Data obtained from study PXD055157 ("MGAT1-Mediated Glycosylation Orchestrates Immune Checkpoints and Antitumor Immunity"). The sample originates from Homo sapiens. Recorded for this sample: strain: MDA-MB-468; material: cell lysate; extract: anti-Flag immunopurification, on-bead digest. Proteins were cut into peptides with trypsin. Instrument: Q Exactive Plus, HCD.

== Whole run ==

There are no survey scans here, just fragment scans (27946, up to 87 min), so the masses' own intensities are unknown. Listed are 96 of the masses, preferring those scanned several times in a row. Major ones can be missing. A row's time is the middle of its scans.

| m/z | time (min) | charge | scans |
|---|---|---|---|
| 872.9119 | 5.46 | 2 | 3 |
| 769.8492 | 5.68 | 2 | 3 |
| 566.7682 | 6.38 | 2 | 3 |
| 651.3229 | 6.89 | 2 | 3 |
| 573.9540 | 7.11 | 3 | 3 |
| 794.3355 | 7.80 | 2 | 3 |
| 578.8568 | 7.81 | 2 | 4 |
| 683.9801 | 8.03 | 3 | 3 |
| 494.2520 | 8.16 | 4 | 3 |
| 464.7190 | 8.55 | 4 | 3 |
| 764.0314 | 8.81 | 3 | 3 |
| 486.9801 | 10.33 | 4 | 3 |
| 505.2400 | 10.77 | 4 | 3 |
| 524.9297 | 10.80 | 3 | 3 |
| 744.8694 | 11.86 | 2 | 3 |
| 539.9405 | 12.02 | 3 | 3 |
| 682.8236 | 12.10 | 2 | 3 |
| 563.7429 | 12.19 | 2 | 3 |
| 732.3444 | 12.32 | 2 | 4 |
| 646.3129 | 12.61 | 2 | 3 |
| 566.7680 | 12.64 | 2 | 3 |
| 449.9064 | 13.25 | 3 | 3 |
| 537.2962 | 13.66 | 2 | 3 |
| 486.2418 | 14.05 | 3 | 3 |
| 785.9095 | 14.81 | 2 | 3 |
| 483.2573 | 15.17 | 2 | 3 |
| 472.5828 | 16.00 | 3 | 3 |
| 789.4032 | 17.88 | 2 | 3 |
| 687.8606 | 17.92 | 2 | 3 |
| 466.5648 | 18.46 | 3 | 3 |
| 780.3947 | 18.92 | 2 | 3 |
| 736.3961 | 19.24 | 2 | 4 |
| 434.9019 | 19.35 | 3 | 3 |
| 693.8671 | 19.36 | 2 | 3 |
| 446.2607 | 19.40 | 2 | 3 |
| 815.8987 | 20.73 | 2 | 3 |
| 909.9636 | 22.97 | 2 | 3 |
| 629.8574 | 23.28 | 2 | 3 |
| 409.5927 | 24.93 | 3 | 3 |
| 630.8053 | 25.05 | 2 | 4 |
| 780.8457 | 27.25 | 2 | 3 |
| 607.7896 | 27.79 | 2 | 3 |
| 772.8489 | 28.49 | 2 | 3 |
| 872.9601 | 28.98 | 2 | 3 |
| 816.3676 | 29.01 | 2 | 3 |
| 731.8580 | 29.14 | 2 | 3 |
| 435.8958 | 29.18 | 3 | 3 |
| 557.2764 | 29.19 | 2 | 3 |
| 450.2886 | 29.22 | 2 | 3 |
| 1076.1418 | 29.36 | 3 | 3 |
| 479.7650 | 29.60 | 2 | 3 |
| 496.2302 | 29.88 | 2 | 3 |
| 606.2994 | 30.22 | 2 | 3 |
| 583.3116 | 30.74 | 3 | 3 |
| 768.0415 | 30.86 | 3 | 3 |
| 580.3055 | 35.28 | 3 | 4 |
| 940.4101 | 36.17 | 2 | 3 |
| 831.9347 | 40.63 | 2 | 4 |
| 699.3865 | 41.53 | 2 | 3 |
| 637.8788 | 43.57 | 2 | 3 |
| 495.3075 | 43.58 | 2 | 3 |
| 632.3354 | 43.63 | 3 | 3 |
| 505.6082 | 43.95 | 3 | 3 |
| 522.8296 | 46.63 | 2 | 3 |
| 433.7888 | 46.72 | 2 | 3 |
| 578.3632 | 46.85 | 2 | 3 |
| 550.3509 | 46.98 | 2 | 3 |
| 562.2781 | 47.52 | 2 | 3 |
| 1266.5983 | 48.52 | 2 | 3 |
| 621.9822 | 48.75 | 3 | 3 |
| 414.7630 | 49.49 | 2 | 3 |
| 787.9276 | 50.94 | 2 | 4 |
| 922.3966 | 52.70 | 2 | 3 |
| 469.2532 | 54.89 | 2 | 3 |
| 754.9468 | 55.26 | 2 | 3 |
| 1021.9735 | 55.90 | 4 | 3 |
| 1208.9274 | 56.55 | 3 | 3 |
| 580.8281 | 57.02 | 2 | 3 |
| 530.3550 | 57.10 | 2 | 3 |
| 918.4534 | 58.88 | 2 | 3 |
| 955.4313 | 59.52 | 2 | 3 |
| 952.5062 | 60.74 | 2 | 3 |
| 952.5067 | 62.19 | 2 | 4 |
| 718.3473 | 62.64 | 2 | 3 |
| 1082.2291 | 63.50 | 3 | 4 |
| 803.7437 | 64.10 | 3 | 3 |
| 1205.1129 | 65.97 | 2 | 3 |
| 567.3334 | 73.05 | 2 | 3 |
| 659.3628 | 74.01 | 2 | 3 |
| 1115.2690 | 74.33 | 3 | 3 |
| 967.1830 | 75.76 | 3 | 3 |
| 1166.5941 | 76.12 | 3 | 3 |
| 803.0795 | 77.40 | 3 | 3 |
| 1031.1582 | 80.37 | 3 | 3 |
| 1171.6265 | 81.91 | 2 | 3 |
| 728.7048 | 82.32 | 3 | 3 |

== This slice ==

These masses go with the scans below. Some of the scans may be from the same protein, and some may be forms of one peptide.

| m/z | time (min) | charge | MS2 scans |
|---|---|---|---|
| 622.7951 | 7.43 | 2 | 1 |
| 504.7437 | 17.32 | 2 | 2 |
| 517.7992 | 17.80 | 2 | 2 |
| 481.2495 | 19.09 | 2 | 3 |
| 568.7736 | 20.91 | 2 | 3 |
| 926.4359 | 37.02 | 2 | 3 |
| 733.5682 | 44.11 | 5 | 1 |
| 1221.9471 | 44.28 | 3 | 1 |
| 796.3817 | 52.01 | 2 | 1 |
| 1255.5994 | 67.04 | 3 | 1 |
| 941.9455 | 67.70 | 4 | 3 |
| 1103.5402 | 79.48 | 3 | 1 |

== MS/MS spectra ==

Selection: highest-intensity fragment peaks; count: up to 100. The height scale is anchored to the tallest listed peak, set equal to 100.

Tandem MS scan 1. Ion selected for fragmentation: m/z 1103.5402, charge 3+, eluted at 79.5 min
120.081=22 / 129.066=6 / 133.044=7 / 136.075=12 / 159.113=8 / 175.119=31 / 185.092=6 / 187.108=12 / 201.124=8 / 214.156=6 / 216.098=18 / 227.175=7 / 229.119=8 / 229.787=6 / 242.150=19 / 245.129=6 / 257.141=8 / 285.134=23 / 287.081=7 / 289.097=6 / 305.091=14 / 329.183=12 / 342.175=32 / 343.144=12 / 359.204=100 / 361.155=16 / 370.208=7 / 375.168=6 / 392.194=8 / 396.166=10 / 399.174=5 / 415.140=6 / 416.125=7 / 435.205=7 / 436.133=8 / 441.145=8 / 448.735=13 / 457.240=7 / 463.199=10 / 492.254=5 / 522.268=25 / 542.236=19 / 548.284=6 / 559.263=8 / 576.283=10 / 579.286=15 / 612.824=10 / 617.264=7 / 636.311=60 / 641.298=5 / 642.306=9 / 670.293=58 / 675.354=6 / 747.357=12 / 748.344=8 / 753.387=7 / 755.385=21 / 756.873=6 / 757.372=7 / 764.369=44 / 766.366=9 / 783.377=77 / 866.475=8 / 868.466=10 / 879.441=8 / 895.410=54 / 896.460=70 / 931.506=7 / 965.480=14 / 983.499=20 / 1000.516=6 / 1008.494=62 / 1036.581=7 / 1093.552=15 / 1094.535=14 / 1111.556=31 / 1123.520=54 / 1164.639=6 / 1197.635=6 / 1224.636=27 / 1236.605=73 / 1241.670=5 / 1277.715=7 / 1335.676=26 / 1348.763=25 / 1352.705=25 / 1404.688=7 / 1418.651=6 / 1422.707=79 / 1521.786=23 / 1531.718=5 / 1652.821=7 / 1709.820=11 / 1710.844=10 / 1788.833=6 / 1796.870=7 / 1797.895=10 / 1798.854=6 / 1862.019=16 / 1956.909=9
Likeliest peptide: HFEGAQILSQLQC(cam)SGMVSVLDLMQGGYPSR
ID confidence: 99%
From: Unconventional myosin-VI (MYO6, Q9UM54)
Peaks accounted for: 359.204: y3 | 1422.707: y13 | 783.377: b7 | 1236.605: y11 | 896.460: b8 | 1008.494: y9 | 636.311: y6 | 670.293: b6 | 1123.520: y10 | 895.410: y8 | 764.369: y7 | 342.175: y3-NH3 | 1111.556: b10 | 175.119: y1 | 1224.636: b11 | 1335.676: y12 | 1352.705: b12 | 522.268: y4 | 1521.786: y14 | 285.134: b2 | 120.081: immonium F | 755.385: a7 | 983.499: b9 | 542.236: b5 | 242.150: internal-QI | 216.098: internal-SQ | 579.286: y5 | 1093.552: b20^2 | 1094.535: b10-NH3 | 965.480: b9-H2O | 305.091: internal-C(cam)SG | 448.735: b8^2 | 136.075: immonium Y | 329.183: internal-LSQ | 187.108: internal-VS | 1709.820: y16 | 396.166: b3-H2O | 612.824: b11^2 | 868.466: a8 | 1956.909: y18 | 257.141: a2 | 159.113: internal-VS-CO | 229.119: internal-LD | 392.194: b7^2 | 436.133: internal-C(cam)SGM | 879.441: b8-NH3 | 201.124: internal-LS | 1796.870: y17 | 457.240: internal-SQLQ | 1404.688: y13-H2O | 1652.821: y15 | 370.208: internal-QLQ | 287.081: internal-C(cam)SG-H2O | 133.044: immonium C(cam) | 757.372: b13^2+i | 227.175: internal-IL | 375.168: internal-SGMV | 214.156: internal-QI-CO | 756.873: b13^2 | 289.097: internal-QC(cam) | 129.066: internal-GA | 185.092: internal-PS | 245.129: y2-NH3 | 492.254: b9^2

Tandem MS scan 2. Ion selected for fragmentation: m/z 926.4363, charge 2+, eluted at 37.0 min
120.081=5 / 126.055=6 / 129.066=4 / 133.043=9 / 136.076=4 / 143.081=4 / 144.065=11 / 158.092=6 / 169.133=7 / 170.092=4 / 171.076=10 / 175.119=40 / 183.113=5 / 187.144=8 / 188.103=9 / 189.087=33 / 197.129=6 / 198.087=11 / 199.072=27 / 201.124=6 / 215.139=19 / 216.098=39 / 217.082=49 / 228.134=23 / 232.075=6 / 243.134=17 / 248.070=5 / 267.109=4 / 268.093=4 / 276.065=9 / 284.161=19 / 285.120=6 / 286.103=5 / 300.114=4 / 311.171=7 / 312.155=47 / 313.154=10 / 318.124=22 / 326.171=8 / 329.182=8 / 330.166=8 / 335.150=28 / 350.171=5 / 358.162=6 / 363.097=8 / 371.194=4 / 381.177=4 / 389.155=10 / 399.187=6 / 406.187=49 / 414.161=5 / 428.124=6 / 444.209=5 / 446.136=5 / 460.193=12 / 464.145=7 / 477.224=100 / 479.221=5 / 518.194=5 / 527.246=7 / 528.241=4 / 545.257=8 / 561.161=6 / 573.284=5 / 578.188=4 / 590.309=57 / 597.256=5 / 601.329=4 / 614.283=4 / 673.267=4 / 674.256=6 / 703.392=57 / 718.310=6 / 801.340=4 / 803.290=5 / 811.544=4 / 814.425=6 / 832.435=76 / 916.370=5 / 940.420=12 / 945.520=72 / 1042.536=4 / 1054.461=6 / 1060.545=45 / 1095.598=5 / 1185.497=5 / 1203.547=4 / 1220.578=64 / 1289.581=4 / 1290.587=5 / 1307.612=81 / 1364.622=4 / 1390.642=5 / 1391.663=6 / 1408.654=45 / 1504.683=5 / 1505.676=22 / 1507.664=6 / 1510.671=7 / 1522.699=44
Likeliest peptide: DTINTSC(cam)DIELLAAC(cam)R
ID confidence: 99%
From: Unconventional myosin-VI (MYO6, Q9UM54)
Peaks accounted for: 477.224: y4 | 1307.612: y11 | 832.435: y7 | 945.520: y8 | 1220.578: y10 | 590.309: y5 | 703.392: y6 | 217.082: b2 | 406.187: y3 | 312.155: b3-H2O | 1408.654: y12 | 1060.545: y9 | 1522.699: y13 | 175.119: y1 | 216.098: internal-NT | 189.087: a2 | 335.150: y2 | 199.072: b2-H2O | 228.134: internal-IN | 1505.676: y13-NH3 | 318.124: y2-NH3 | 215.139: internal-TI | 243.134: internal-IE | 460.193: y4-NH3 | 198.087: internal-NT-H2O | 133.043: immonium C(cam) | 276.065: internal-C(cam)D | 188.103: internal-NT-CO | 187.144: internal-TI-CO | 330.166: b3 | 545.257: b5 | 329.182: internal-TIN | 363.097: internal-SC(cam)D | 464.145: internal-TSC(cam)D | 527.246: b5-H2O | 311.171: internal-TIN-H2O | 197.129: internal-TI-H2O | 358.162: internal-DIE | 814.425: y7-H2O | 232.075: internal-AC(cam) | 158.092: y1-NH3 | 444.209: b4 | 518.194: internal-C(cam)DIE | 573.284: y5-NH3 | 1290.587: y11-NH3 | 1390.642: y12-H2O | 248.070: internal-SC(cam) | 1504.683: y13-H2O | 143.081: internal-AA | 1203.547: y10-NH3 | 614.283: b6-H2O | 1042.536: y9-H2O

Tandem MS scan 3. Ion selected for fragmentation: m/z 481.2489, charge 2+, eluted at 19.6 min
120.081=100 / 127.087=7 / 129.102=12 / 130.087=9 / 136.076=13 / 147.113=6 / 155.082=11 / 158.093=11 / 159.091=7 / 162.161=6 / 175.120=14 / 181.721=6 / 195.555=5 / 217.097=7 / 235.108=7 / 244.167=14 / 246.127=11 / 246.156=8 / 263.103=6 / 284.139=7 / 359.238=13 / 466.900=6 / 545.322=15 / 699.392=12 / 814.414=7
Likeliest peptide: FDGPWIAR
ID confidence: 99%
From: Unconventional myosin-VI (MYO6, Q9UM54)
Peaks accounted for: 120.081: immonium F | 545.322: y4 | 175.120: y1 | 359.238: y3 | 699.392: y6 | 158.093: y1-NH3 | 155.082: internal-GP | 246.156: y2 | 235.108: a2 | 127.087: internal-GP-CO | 284.139: internal-PW | 814.414: y7 | 159.091: immonium W | 263.103: b2

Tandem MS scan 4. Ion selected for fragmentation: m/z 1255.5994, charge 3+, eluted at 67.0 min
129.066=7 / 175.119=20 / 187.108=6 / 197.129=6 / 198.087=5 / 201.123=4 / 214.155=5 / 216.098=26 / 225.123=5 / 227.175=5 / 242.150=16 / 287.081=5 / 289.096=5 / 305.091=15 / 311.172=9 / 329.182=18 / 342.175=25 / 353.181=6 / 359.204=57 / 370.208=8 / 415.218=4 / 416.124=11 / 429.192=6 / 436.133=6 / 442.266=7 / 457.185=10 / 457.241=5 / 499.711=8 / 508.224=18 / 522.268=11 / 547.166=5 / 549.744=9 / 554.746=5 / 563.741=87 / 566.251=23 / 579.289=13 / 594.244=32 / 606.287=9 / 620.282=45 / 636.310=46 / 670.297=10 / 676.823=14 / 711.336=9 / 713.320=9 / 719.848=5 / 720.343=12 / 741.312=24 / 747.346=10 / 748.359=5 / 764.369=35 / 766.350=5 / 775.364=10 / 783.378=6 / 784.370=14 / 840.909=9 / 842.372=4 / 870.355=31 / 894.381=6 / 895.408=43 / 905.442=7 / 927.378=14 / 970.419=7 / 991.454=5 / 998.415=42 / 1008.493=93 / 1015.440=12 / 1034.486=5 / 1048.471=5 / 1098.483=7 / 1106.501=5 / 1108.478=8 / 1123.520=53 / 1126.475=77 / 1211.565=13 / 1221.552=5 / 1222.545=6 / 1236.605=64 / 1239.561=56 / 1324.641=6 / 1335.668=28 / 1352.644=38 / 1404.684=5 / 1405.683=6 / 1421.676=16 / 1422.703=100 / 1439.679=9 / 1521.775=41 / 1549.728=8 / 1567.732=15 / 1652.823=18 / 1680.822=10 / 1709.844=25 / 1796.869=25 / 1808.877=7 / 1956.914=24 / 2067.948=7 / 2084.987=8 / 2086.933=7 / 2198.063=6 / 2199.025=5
Against scan 1, this peptide measures about 456.18 Da heavier. Recurring here: that scan's y11, y12, y13, y14, y15, y16, y17 and y18. Moved by the same mass, divided by the ion's charge: that scan's b2 to 741.312 (b6 here), b5 to 998.415 (b9 here), b6 to 1126.475 (b10 here), b7 to 1239.561 (b11 here), b7^2 to 620.282 (b11^2 here).
Likeliest peptide: MTSHHFEGAQILSQLQC(cam)SGMVSVLDLMQGGYPSR
ID confidence: 99%
From: Unconventional myosin-VI (MYO6, Q9UM54)
Peaks accounted for: 1422.703: y13 | 1008.493: y9 | 563.741: b10^2 | 1126.475: b10 | 1236.605: y11 | 359.204: y3 | 1239.561: b11 | 1123.520: y10 | 636.310: y6 | 620.282: b11^2 | 895.408: y8 | 998.415: b9 | 1521.775: y14 | 1352.644: b12 | 764.369: y7 | 594.244: b5 | 870.355: b7 | 1335.668: y12 | 216.098: internal-SQ | 1709.844: y16 | 342.175: y3-NH3 | 1796.869: y17 | 741.312: b6 | 1956.914: y18 | 566.251: a5 | 175.119: y1 | 329.182: internal-LSQ | 1652.823: y15 | 242.150: internal-QI | 1421.676: b13-H2O | 305.091: internal-C(cam)SG | 1567.732: b14 | 784.370: b14^2 | 676.823: b12^2 | 927.378: b8 | 579.289: y5 | 1211.565: a11 | 720.343: b13^2 | 522.268: y4 | 457.185: b4 | 775.364: b14-H2O^2 | 1680.822: b15 | 747.346: y7-NH3 | 711.336: b13-H2O^2 | 840.909: b15^2 | 1439.679: b13 | 311.172: internal-LSQ-H2O | 713.320: a6 | 499.711: b9^2 | 1549.728: b14-H2O | 370.208: internal-QLQ | 970.419: a9 | 1808.877: b16 | 2067.948: y19-NH3 | 442.266: internal-QILS | 1098.483: a10 | 129.066: internal-GA | 436.133: internal-C(cam)SGM | 429.192: a4 | 1222.545: b11-H2O+i | 1405.683: y13-NH3 | 187.108: internal-VS | 1324.641: a12 | 227.175: internal-IL | 289.096: internal-QC(cam) | 1048.471: b19-NH3^2 | 1221.552: b11-H2O | 287.081: internal-C(cam)SG-H2O | 198.087: internal-SQ-H2O | 457.241: internal-SQLQ | 1106.501: y10-NH3 | 214.155: internal-QI-CO | 1404.684: y13-H2O | 415.218: internal-SVLD | 201.123: internal-LS

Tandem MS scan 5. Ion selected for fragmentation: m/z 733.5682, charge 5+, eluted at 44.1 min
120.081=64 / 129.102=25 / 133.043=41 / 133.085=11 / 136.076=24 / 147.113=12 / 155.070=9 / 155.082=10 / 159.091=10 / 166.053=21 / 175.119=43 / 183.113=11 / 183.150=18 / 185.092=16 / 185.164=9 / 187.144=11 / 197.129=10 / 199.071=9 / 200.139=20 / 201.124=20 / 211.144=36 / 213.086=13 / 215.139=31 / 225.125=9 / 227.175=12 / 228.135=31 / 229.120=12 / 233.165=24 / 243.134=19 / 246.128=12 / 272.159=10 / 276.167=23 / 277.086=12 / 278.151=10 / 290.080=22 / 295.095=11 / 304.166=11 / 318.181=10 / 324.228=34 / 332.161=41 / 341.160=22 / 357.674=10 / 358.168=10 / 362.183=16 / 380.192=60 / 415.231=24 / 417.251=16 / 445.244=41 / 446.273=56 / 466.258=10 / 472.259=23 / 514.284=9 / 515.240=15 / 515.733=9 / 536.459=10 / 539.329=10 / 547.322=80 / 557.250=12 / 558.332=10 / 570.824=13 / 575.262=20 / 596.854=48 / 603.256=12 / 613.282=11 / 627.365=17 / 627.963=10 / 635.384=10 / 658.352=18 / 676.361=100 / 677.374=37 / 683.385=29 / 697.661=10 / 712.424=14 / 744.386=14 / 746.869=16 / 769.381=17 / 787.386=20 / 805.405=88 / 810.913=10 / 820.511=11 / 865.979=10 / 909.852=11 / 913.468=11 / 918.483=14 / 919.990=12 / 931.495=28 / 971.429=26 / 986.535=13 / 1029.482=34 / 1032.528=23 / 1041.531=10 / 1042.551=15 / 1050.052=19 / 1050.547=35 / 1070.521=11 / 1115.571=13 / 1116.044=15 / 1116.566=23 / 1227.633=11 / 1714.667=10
Likeliest peptide: ELHPDKPPILLVAGKDDMEMC(cam)ELNLEETGLTR
ID confidence: 99%
From: Unconventional myosin-VI (MYO6, Q9UM54)
Peaks accounted for: 676.361: y6 | 805.405: y7 | 547.322: y5 | 380.192: b3 | 446.273: y4 | 175.119: y1 | 133.043: immonium C(cam) | 1050.547: b19^2+i | 324.228: internal-PIL | 228.135: internal-VAG | 215.139: a2 | 276.167: y2 | 1032.528: y9 | 787.386: y7-H2O | 1050.052: b19^2 | 243.134: b2 | 658.352: y6-H2O | 627.365: b11^2 | 362.183: b3-H2O | 918.483: y8 | 712.424: b13^2 | 1115.571: b20^2 | 570.824: b10^2 | 919.990: b17^2 | 1041.531: b19-NH3^2 | 272.159: internal-TGL | 514.284: b9^2 | 225.125: b2-H2O

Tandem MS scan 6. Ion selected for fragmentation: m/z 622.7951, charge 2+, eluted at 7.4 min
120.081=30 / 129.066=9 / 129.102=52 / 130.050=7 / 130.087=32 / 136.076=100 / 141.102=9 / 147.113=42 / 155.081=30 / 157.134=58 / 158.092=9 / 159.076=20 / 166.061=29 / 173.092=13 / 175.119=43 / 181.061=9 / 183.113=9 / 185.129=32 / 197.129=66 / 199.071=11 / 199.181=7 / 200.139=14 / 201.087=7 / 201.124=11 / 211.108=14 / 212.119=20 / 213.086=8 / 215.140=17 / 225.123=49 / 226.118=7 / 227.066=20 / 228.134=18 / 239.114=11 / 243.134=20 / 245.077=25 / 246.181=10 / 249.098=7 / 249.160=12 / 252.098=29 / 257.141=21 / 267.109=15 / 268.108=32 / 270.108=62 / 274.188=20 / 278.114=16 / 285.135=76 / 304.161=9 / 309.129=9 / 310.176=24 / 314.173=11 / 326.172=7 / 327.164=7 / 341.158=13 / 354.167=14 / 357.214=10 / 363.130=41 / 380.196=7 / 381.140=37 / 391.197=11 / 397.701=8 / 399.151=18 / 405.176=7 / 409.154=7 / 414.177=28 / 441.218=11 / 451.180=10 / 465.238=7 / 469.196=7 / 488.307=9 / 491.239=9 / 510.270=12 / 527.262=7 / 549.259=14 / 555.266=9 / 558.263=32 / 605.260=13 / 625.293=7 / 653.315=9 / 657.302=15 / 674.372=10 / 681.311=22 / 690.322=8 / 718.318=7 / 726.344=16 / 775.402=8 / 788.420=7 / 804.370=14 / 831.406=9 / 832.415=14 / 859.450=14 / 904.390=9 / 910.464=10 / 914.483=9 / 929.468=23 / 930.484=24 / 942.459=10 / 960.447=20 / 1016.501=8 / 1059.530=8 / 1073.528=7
Likeliest peptide: FHELYNMYK
ID confidence: 99%
From: Unconventional myosin-VI (MYO6, Q9UM54)
Peaks accounted for: 136.076: immonium Y | 285.135: b2 | 129.102: y1-H2O | 147.113: y1 | 130.087: y1-NH3 | 120.081: immonium F | 414.177: b3 | 310.176: y2 | 257.141: a2 | 960.447: y7 | 549.259: y8^2 | 804.370: b6 | 441.218: y3 | 391.197: internal-LYN | 831.406: y6 | 690.322: b5 | 718.318: y5 | 380.196: internal-HEL | 409.154: internal-YNM | 527.262: b4

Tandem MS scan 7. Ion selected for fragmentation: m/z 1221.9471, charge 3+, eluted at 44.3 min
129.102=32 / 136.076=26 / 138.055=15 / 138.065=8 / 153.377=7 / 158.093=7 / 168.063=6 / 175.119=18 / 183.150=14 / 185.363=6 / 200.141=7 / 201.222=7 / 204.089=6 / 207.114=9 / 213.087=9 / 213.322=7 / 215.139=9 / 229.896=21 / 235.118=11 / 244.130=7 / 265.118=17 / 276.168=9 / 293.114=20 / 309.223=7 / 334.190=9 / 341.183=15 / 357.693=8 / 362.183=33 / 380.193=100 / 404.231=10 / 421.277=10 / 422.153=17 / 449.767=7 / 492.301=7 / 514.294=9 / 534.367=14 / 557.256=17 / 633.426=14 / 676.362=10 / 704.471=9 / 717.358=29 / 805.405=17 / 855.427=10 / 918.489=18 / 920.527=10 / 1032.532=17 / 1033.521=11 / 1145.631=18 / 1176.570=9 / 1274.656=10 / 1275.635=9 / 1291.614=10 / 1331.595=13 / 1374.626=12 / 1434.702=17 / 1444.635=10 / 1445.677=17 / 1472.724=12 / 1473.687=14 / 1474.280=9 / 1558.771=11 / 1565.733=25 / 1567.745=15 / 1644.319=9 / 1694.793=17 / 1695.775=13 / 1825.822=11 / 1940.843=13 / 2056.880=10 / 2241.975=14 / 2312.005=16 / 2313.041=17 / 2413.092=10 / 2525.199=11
Same neutral mass as scan 5, at another charge and at about the same time. Shared peaks include scan 5's b3, y1, y2, y6, y7, y8 and y9.
Likeliest peptide: ELHPDKPPILLVAGKDDMEMC(cam)ELNLEETGLTR
ID confidence: 99%
From: Unconventional myosin-VI (MYO6, Q9UM54)
Peaks accounted for: 380.193: b3 | 362.183: b3-H2O | 1565.733: y13 | 1145.631: y10 | 918.489: y8 | 175.119: y1 | 1032.532: y9 | 1694.793: y14 | 1434.702: y12 | 805.405: y7 | 2312.005: y20 | 341.183: internal-PDK | 534.367: internal-PPILL | 1940.843: y16 | 1472.724: y26^2 | 1825.822: y15 | 1274.656: y11 | 676.362: y6 | 276.168: y2 | 215.139: a2 | 158.093: y1-NH3

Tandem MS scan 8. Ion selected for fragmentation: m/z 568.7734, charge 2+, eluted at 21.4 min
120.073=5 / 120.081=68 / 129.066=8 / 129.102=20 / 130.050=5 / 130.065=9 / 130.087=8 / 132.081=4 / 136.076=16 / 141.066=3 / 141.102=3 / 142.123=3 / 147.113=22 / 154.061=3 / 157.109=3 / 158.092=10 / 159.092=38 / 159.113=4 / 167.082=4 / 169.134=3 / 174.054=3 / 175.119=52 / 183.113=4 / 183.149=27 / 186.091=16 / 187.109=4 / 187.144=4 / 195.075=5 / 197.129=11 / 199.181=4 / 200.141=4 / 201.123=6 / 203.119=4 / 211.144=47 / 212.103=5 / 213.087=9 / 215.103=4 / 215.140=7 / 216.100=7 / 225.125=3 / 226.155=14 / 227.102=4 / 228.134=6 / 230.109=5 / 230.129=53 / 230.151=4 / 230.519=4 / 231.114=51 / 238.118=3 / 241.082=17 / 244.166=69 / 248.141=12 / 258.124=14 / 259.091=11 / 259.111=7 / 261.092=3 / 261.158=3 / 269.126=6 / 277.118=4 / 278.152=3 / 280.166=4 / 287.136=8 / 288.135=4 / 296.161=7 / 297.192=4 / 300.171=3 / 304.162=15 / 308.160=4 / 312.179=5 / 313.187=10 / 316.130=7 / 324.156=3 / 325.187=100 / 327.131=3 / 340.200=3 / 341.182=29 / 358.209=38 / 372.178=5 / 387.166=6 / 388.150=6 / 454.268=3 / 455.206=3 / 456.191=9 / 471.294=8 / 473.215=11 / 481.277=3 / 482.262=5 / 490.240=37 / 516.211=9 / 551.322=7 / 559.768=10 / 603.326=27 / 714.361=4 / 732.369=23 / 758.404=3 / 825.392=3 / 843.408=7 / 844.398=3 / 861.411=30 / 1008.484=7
Likeliest peptide: QFEEIWER
ID confidence: 99%
From: Unconventional myosin-VI (MYO6, Q9UM54)
Peaks accounted for: 120.081: immonium F | 175.119: y1 | 159.092: immonium W | 490.240: y3 | 861.411: y6 | 603.326: y4 | 732.369: y5 | 304.162: y2 | 258.124: b2-H2O | 248.141: a2 | 473.215: y3-NH3 | 158.092: y1-NH3 | 559.768: precursor-H2O^2 | 516.211: b4-H2O | 287.136: y2-NH3 | 1008.484: y7 | 259.111: b2-NH3 | 843.408: y6-H2O | 387.166: b3-H2O | 388.150: b3-NH3 | 372.178: internal-EEI | 714.361: y5-H2O | 157.109: y1-H2O

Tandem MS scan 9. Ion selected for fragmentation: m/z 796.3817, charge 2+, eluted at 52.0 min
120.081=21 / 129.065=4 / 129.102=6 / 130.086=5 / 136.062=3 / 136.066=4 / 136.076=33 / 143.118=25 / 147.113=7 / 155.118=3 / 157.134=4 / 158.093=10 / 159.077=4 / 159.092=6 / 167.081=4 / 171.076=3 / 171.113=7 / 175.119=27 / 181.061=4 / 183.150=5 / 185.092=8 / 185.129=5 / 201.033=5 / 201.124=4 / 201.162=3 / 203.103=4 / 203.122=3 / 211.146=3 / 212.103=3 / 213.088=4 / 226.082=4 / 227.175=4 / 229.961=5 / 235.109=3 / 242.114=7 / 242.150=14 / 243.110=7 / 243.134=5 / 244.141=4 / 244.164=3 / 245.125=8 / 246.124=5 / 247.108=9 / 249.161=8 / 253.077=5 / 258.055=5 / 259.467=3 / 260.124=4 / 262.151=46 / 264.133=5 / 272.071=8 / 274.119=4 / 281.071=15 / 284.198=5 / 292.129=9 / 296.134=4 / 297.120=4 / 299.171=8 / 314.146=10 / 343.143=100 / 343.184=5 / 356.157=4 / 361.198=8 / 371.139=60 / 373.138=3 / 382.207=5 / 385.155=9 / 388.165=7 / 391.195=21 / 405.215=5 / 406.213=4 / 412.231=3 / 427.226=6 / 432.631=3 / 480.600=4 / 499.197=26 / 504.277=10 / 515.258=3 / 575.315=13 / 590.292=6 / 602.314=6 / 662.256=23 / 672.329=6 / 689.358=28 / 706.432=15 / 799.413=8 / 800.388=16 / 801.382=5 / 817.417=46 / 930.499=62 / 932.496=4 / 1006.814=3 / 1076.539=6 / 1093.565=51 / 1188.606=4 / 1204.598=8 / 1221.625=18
Likeliest peptide: C(pyrocam)GGIQYLQNAIESR
ID confidence: 75%
Other contenders: something unlisted (prob. 25%)
From: Unconventional myosin-VI (MYO6, Q9UM54), if the peptide is right
Peaks accounted for: 343.143: a4 | 930.499: y8 | 371.139: b4 | 1093.565: y9 | 262.151: y2 | 817.417: y7 | 136.076: immonium Y | 689.358: y6 | 175.119: y1 | 499.197: b5 | 143.118: internal-GI-CO | 662.256: b6 | 391.195: y3 | 1221.625: y10 | 800.388: y7-NH3 | 242.150: internal-IQ | 575.315: y5 | 314.146: internal-QNA | 504.277: y4 | 158.093: y1-NH3 | 292.129: internal-QY | 799.413: y7-H2O | 245.125: y2-NH3 | 299.171: internal-GIQ | 1204.598: y10-NH3 | 243.110: internal-QN | 171.113: internal-GI | 1076.539: y9-NH3 | 602.314: y10-H2O^2 | 672.329: y6-NH3 | 405.215: internal-IQY | 243.134: internal-IE | 258.055: b3 | 185.129: internal-AI | 264.133: internal-QY-CO | 201.033: b2 | 244.141: y2-H2O | 157.134: internal-AI-CO

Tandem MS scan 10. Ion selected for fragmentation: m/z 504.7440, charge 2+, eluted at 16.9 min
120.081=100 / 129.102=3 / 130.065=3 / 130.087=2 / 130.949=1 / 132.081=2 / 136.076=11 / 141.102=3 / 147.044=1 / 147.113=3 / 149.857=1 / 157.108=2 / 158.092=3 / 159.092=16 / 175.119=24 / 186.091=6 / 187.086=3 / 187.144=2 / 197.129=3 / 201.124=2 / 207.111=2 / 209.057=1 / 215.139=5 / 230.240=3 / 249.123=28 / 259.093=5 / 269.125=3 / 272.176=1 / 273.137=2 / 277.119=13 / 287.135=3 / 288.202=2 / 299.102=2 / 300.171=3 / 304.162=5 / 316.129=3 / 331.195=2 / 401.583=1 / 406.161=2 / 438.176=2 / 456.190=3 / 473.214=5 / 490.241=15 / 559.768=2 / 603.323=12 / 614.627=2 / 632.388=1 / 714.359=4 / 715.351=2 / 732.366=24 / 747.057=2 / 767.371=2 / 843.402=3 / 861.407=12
Compared with scan 8, the neutral mass is about 128.06 Da lighter. Recurring here: scan 8's y1, y2, y3, y4, y5 and y6.
Likeliest peptide: FEEIWER
ID confidence: 99%
From: Unconventional myosin-VI (MYO6, Q9UM54)
Peaks accounted for: 120.081: immonium F | 249.123: a2 | 175.119: y1 | 732.366: y5 | 159.092: immonium W | 490.241: y3 | 277.119: b2 | 861.407: y6 | 603.323: y4 | 259.093: internal-EE | 473.214: y3-NH3 | 304.162: y2 | 714.359: y5-H2O | 316.129: internal-WE | 843.402: y6-H2O | 158.092: y1-NH3 | 287.135: y2-NH3 | 300.171: internal-IW | 406.161: b3 | 157.108: y1-H2O | 272.176: internal-IW-CO

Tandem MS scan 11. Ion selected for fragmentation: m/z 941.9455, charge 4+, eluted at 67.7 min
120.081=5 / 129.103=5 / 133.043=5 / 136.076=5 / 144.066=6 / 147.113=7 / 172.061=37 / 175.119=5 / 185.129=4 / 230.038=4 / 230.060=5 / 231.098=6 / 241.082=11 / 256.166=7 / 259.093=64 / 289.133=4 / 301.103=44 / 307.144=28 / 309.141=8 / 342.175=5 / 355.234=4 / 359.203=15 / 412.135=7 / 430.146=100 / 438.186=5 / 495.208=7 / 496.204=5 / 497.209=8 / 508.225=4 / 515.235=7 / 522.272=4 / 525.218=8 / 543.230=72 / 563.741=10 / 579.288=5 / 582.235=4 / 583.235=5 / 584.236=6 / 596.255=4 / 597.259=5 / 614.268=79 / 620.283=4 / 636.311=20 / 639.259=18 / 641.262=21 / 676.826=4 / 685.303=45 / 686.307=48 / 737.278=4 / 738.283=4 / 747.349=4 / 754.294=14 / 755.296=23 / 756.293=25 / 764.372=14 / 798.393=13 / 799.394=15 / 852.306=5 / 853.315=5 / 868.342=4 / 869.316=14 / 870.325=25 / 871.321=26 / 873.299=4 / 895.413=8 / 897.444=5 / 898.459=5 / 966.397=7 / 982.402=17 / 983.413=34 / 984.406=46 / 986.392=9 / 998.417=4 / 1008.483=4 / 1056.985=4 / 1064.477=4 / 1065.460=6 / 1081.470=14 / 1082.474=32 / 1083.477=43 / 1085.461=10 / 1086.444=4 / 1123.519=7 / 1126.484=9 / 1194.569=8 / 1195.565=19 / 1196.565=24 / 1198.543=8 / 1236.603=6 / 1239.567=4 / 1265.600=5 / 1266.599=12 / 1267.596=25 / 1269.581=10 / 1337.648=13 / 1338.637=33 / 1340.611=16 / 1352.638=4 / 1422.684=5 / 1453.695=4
Same neutral mass as scan 4, at another charge. The peaks in common include that scan's y5, y6, y7, y8, y9, y10, y11 and y13.
Likeliest peptide: MTSHHFEGAQILSQLQC(cam)SGMVSVLDLMQGGYPSR
ID confidence: 90%
From: Unconventional myosin-VI (MYO6, Q9UM54)
Peaks accounted for: 636.311: y6 | 359.203: y3 | 764.372: y7 | 563.741: b10^2 | 1126.484: b10 | 895.413: y8 | 1198.543: y22-NH3^2 | 1123.519: y10 | 1236.603: y11 | 120.081: immonium F | 342.175: y3-NH3 | 579.288: y5 | 133.043: immonium C(cam) | 1422.684: y13 | 175.119: y1 | 136.076: immonium Y | 620.283: b11^2 | 1239.567: b11 | 747.349: y7-NH3 | 1352.638: b12 | 1056.985: b19^2 | 522.272: y4 | 676.826: b12^2 | 998.417: b9 | 1008.483: y9

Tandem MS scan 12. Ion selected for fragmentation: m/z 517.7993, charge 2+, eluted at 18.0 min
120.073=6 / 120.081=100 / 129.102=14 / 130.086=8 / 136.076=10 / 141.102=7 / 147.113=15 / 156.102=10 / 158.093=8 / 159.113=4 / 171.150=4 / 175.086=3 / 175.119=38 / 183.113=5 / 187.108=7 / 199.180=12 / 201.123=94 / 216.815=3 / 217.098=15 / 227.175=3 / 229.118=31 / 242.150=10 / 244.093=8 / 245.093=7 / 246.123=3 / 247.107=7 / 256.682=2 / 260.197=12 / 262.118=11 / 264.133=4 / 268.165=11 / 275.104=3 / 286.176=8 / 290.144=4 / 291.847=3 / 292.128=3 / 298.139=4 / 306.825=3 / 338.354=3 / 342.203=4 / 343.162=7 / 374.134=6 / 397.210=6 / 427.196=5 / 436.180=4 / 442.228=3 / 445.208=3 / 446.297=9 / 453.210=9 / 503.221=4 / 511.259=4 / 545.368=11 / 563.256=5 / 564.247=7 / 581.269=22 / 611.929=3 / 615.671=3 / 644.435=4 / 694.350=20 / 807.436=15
Likeliest peptide: FNEVVSVLK
ID confidence: 90%
From: Unconventional myosin-VI (MYO6, Q9UM54)
Peaks accounted for: 120.081: immonium F | 147.113: y1 | 129.102: y1-H2O | 260.197: y2 | 262.118: b2 | 545.368: y5 | 268.165: internal-VVS-H2O | 446.297: y4 | 130.086: y1-NH3 | 286.176: internal-VVS | 245.093: b2-NH3 | 343.162: internal-NEV | 374.134: b3-NH3 | 644.435: y6 | 442.228: internal-NEVV

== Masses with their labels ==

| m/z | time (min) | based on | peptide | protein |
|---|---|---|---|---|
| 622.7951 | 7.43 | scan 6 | FHELYNMYK | MYO6 |
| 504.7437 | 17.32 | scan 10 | FEEIWER | MYO6 |
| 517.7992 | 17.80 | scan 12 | FNEVVSVLK | MYO6 |
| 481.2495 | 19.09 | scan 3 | FDGPWIAR | MYO6 |
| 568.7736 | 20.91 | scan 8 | QFEEIWER | MYO6 |
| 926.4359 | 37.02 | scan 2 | DTINTSC(cam)DIELLAAC(cam)R | MYO6 |
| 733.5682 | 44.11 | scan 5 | ELHPDKPPILLVAGKDDMEMC(cam)ELNLEETGLTR | MYO6 |
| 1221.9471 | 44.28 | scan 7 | ELHPDKPPILLVAGKDDMEMC(cam)ELNLEETGLTR | MYO6 |
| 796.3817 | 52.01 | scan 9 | C(pyrocam)GGIQYLQNAIESR (uncertain) | MYO6, if the peptide is right |
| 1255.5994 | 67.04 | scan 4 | MTSHHFEGAQILSQLQC(cam)SGMVSVLDLMQGGYPSR | MYO6 |
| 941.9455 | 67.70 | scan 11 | MTSHHFEGAQILSQLQC(cam)SGMVSVLDLMQGGYPSR | MYO6 |
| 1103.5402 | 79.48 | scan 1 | HFEGAQILSQLQC(cam)SGMVSVLDLMQGGYPSR | MYO6 |

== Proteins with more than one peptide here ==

- Scans 1, 2, 3, 4, 5, 6, 7, 8, 10, 11 and 12: 9 peptides of Unconventional myosin-VI (MYO6, Q9UM54). These scans cover residues 675-708, 711-719, 853-861, 1096-1111, 1206-1213, 1216-1247 and 1257-1264 of its 1294 residues. Scan 9 may belong here too.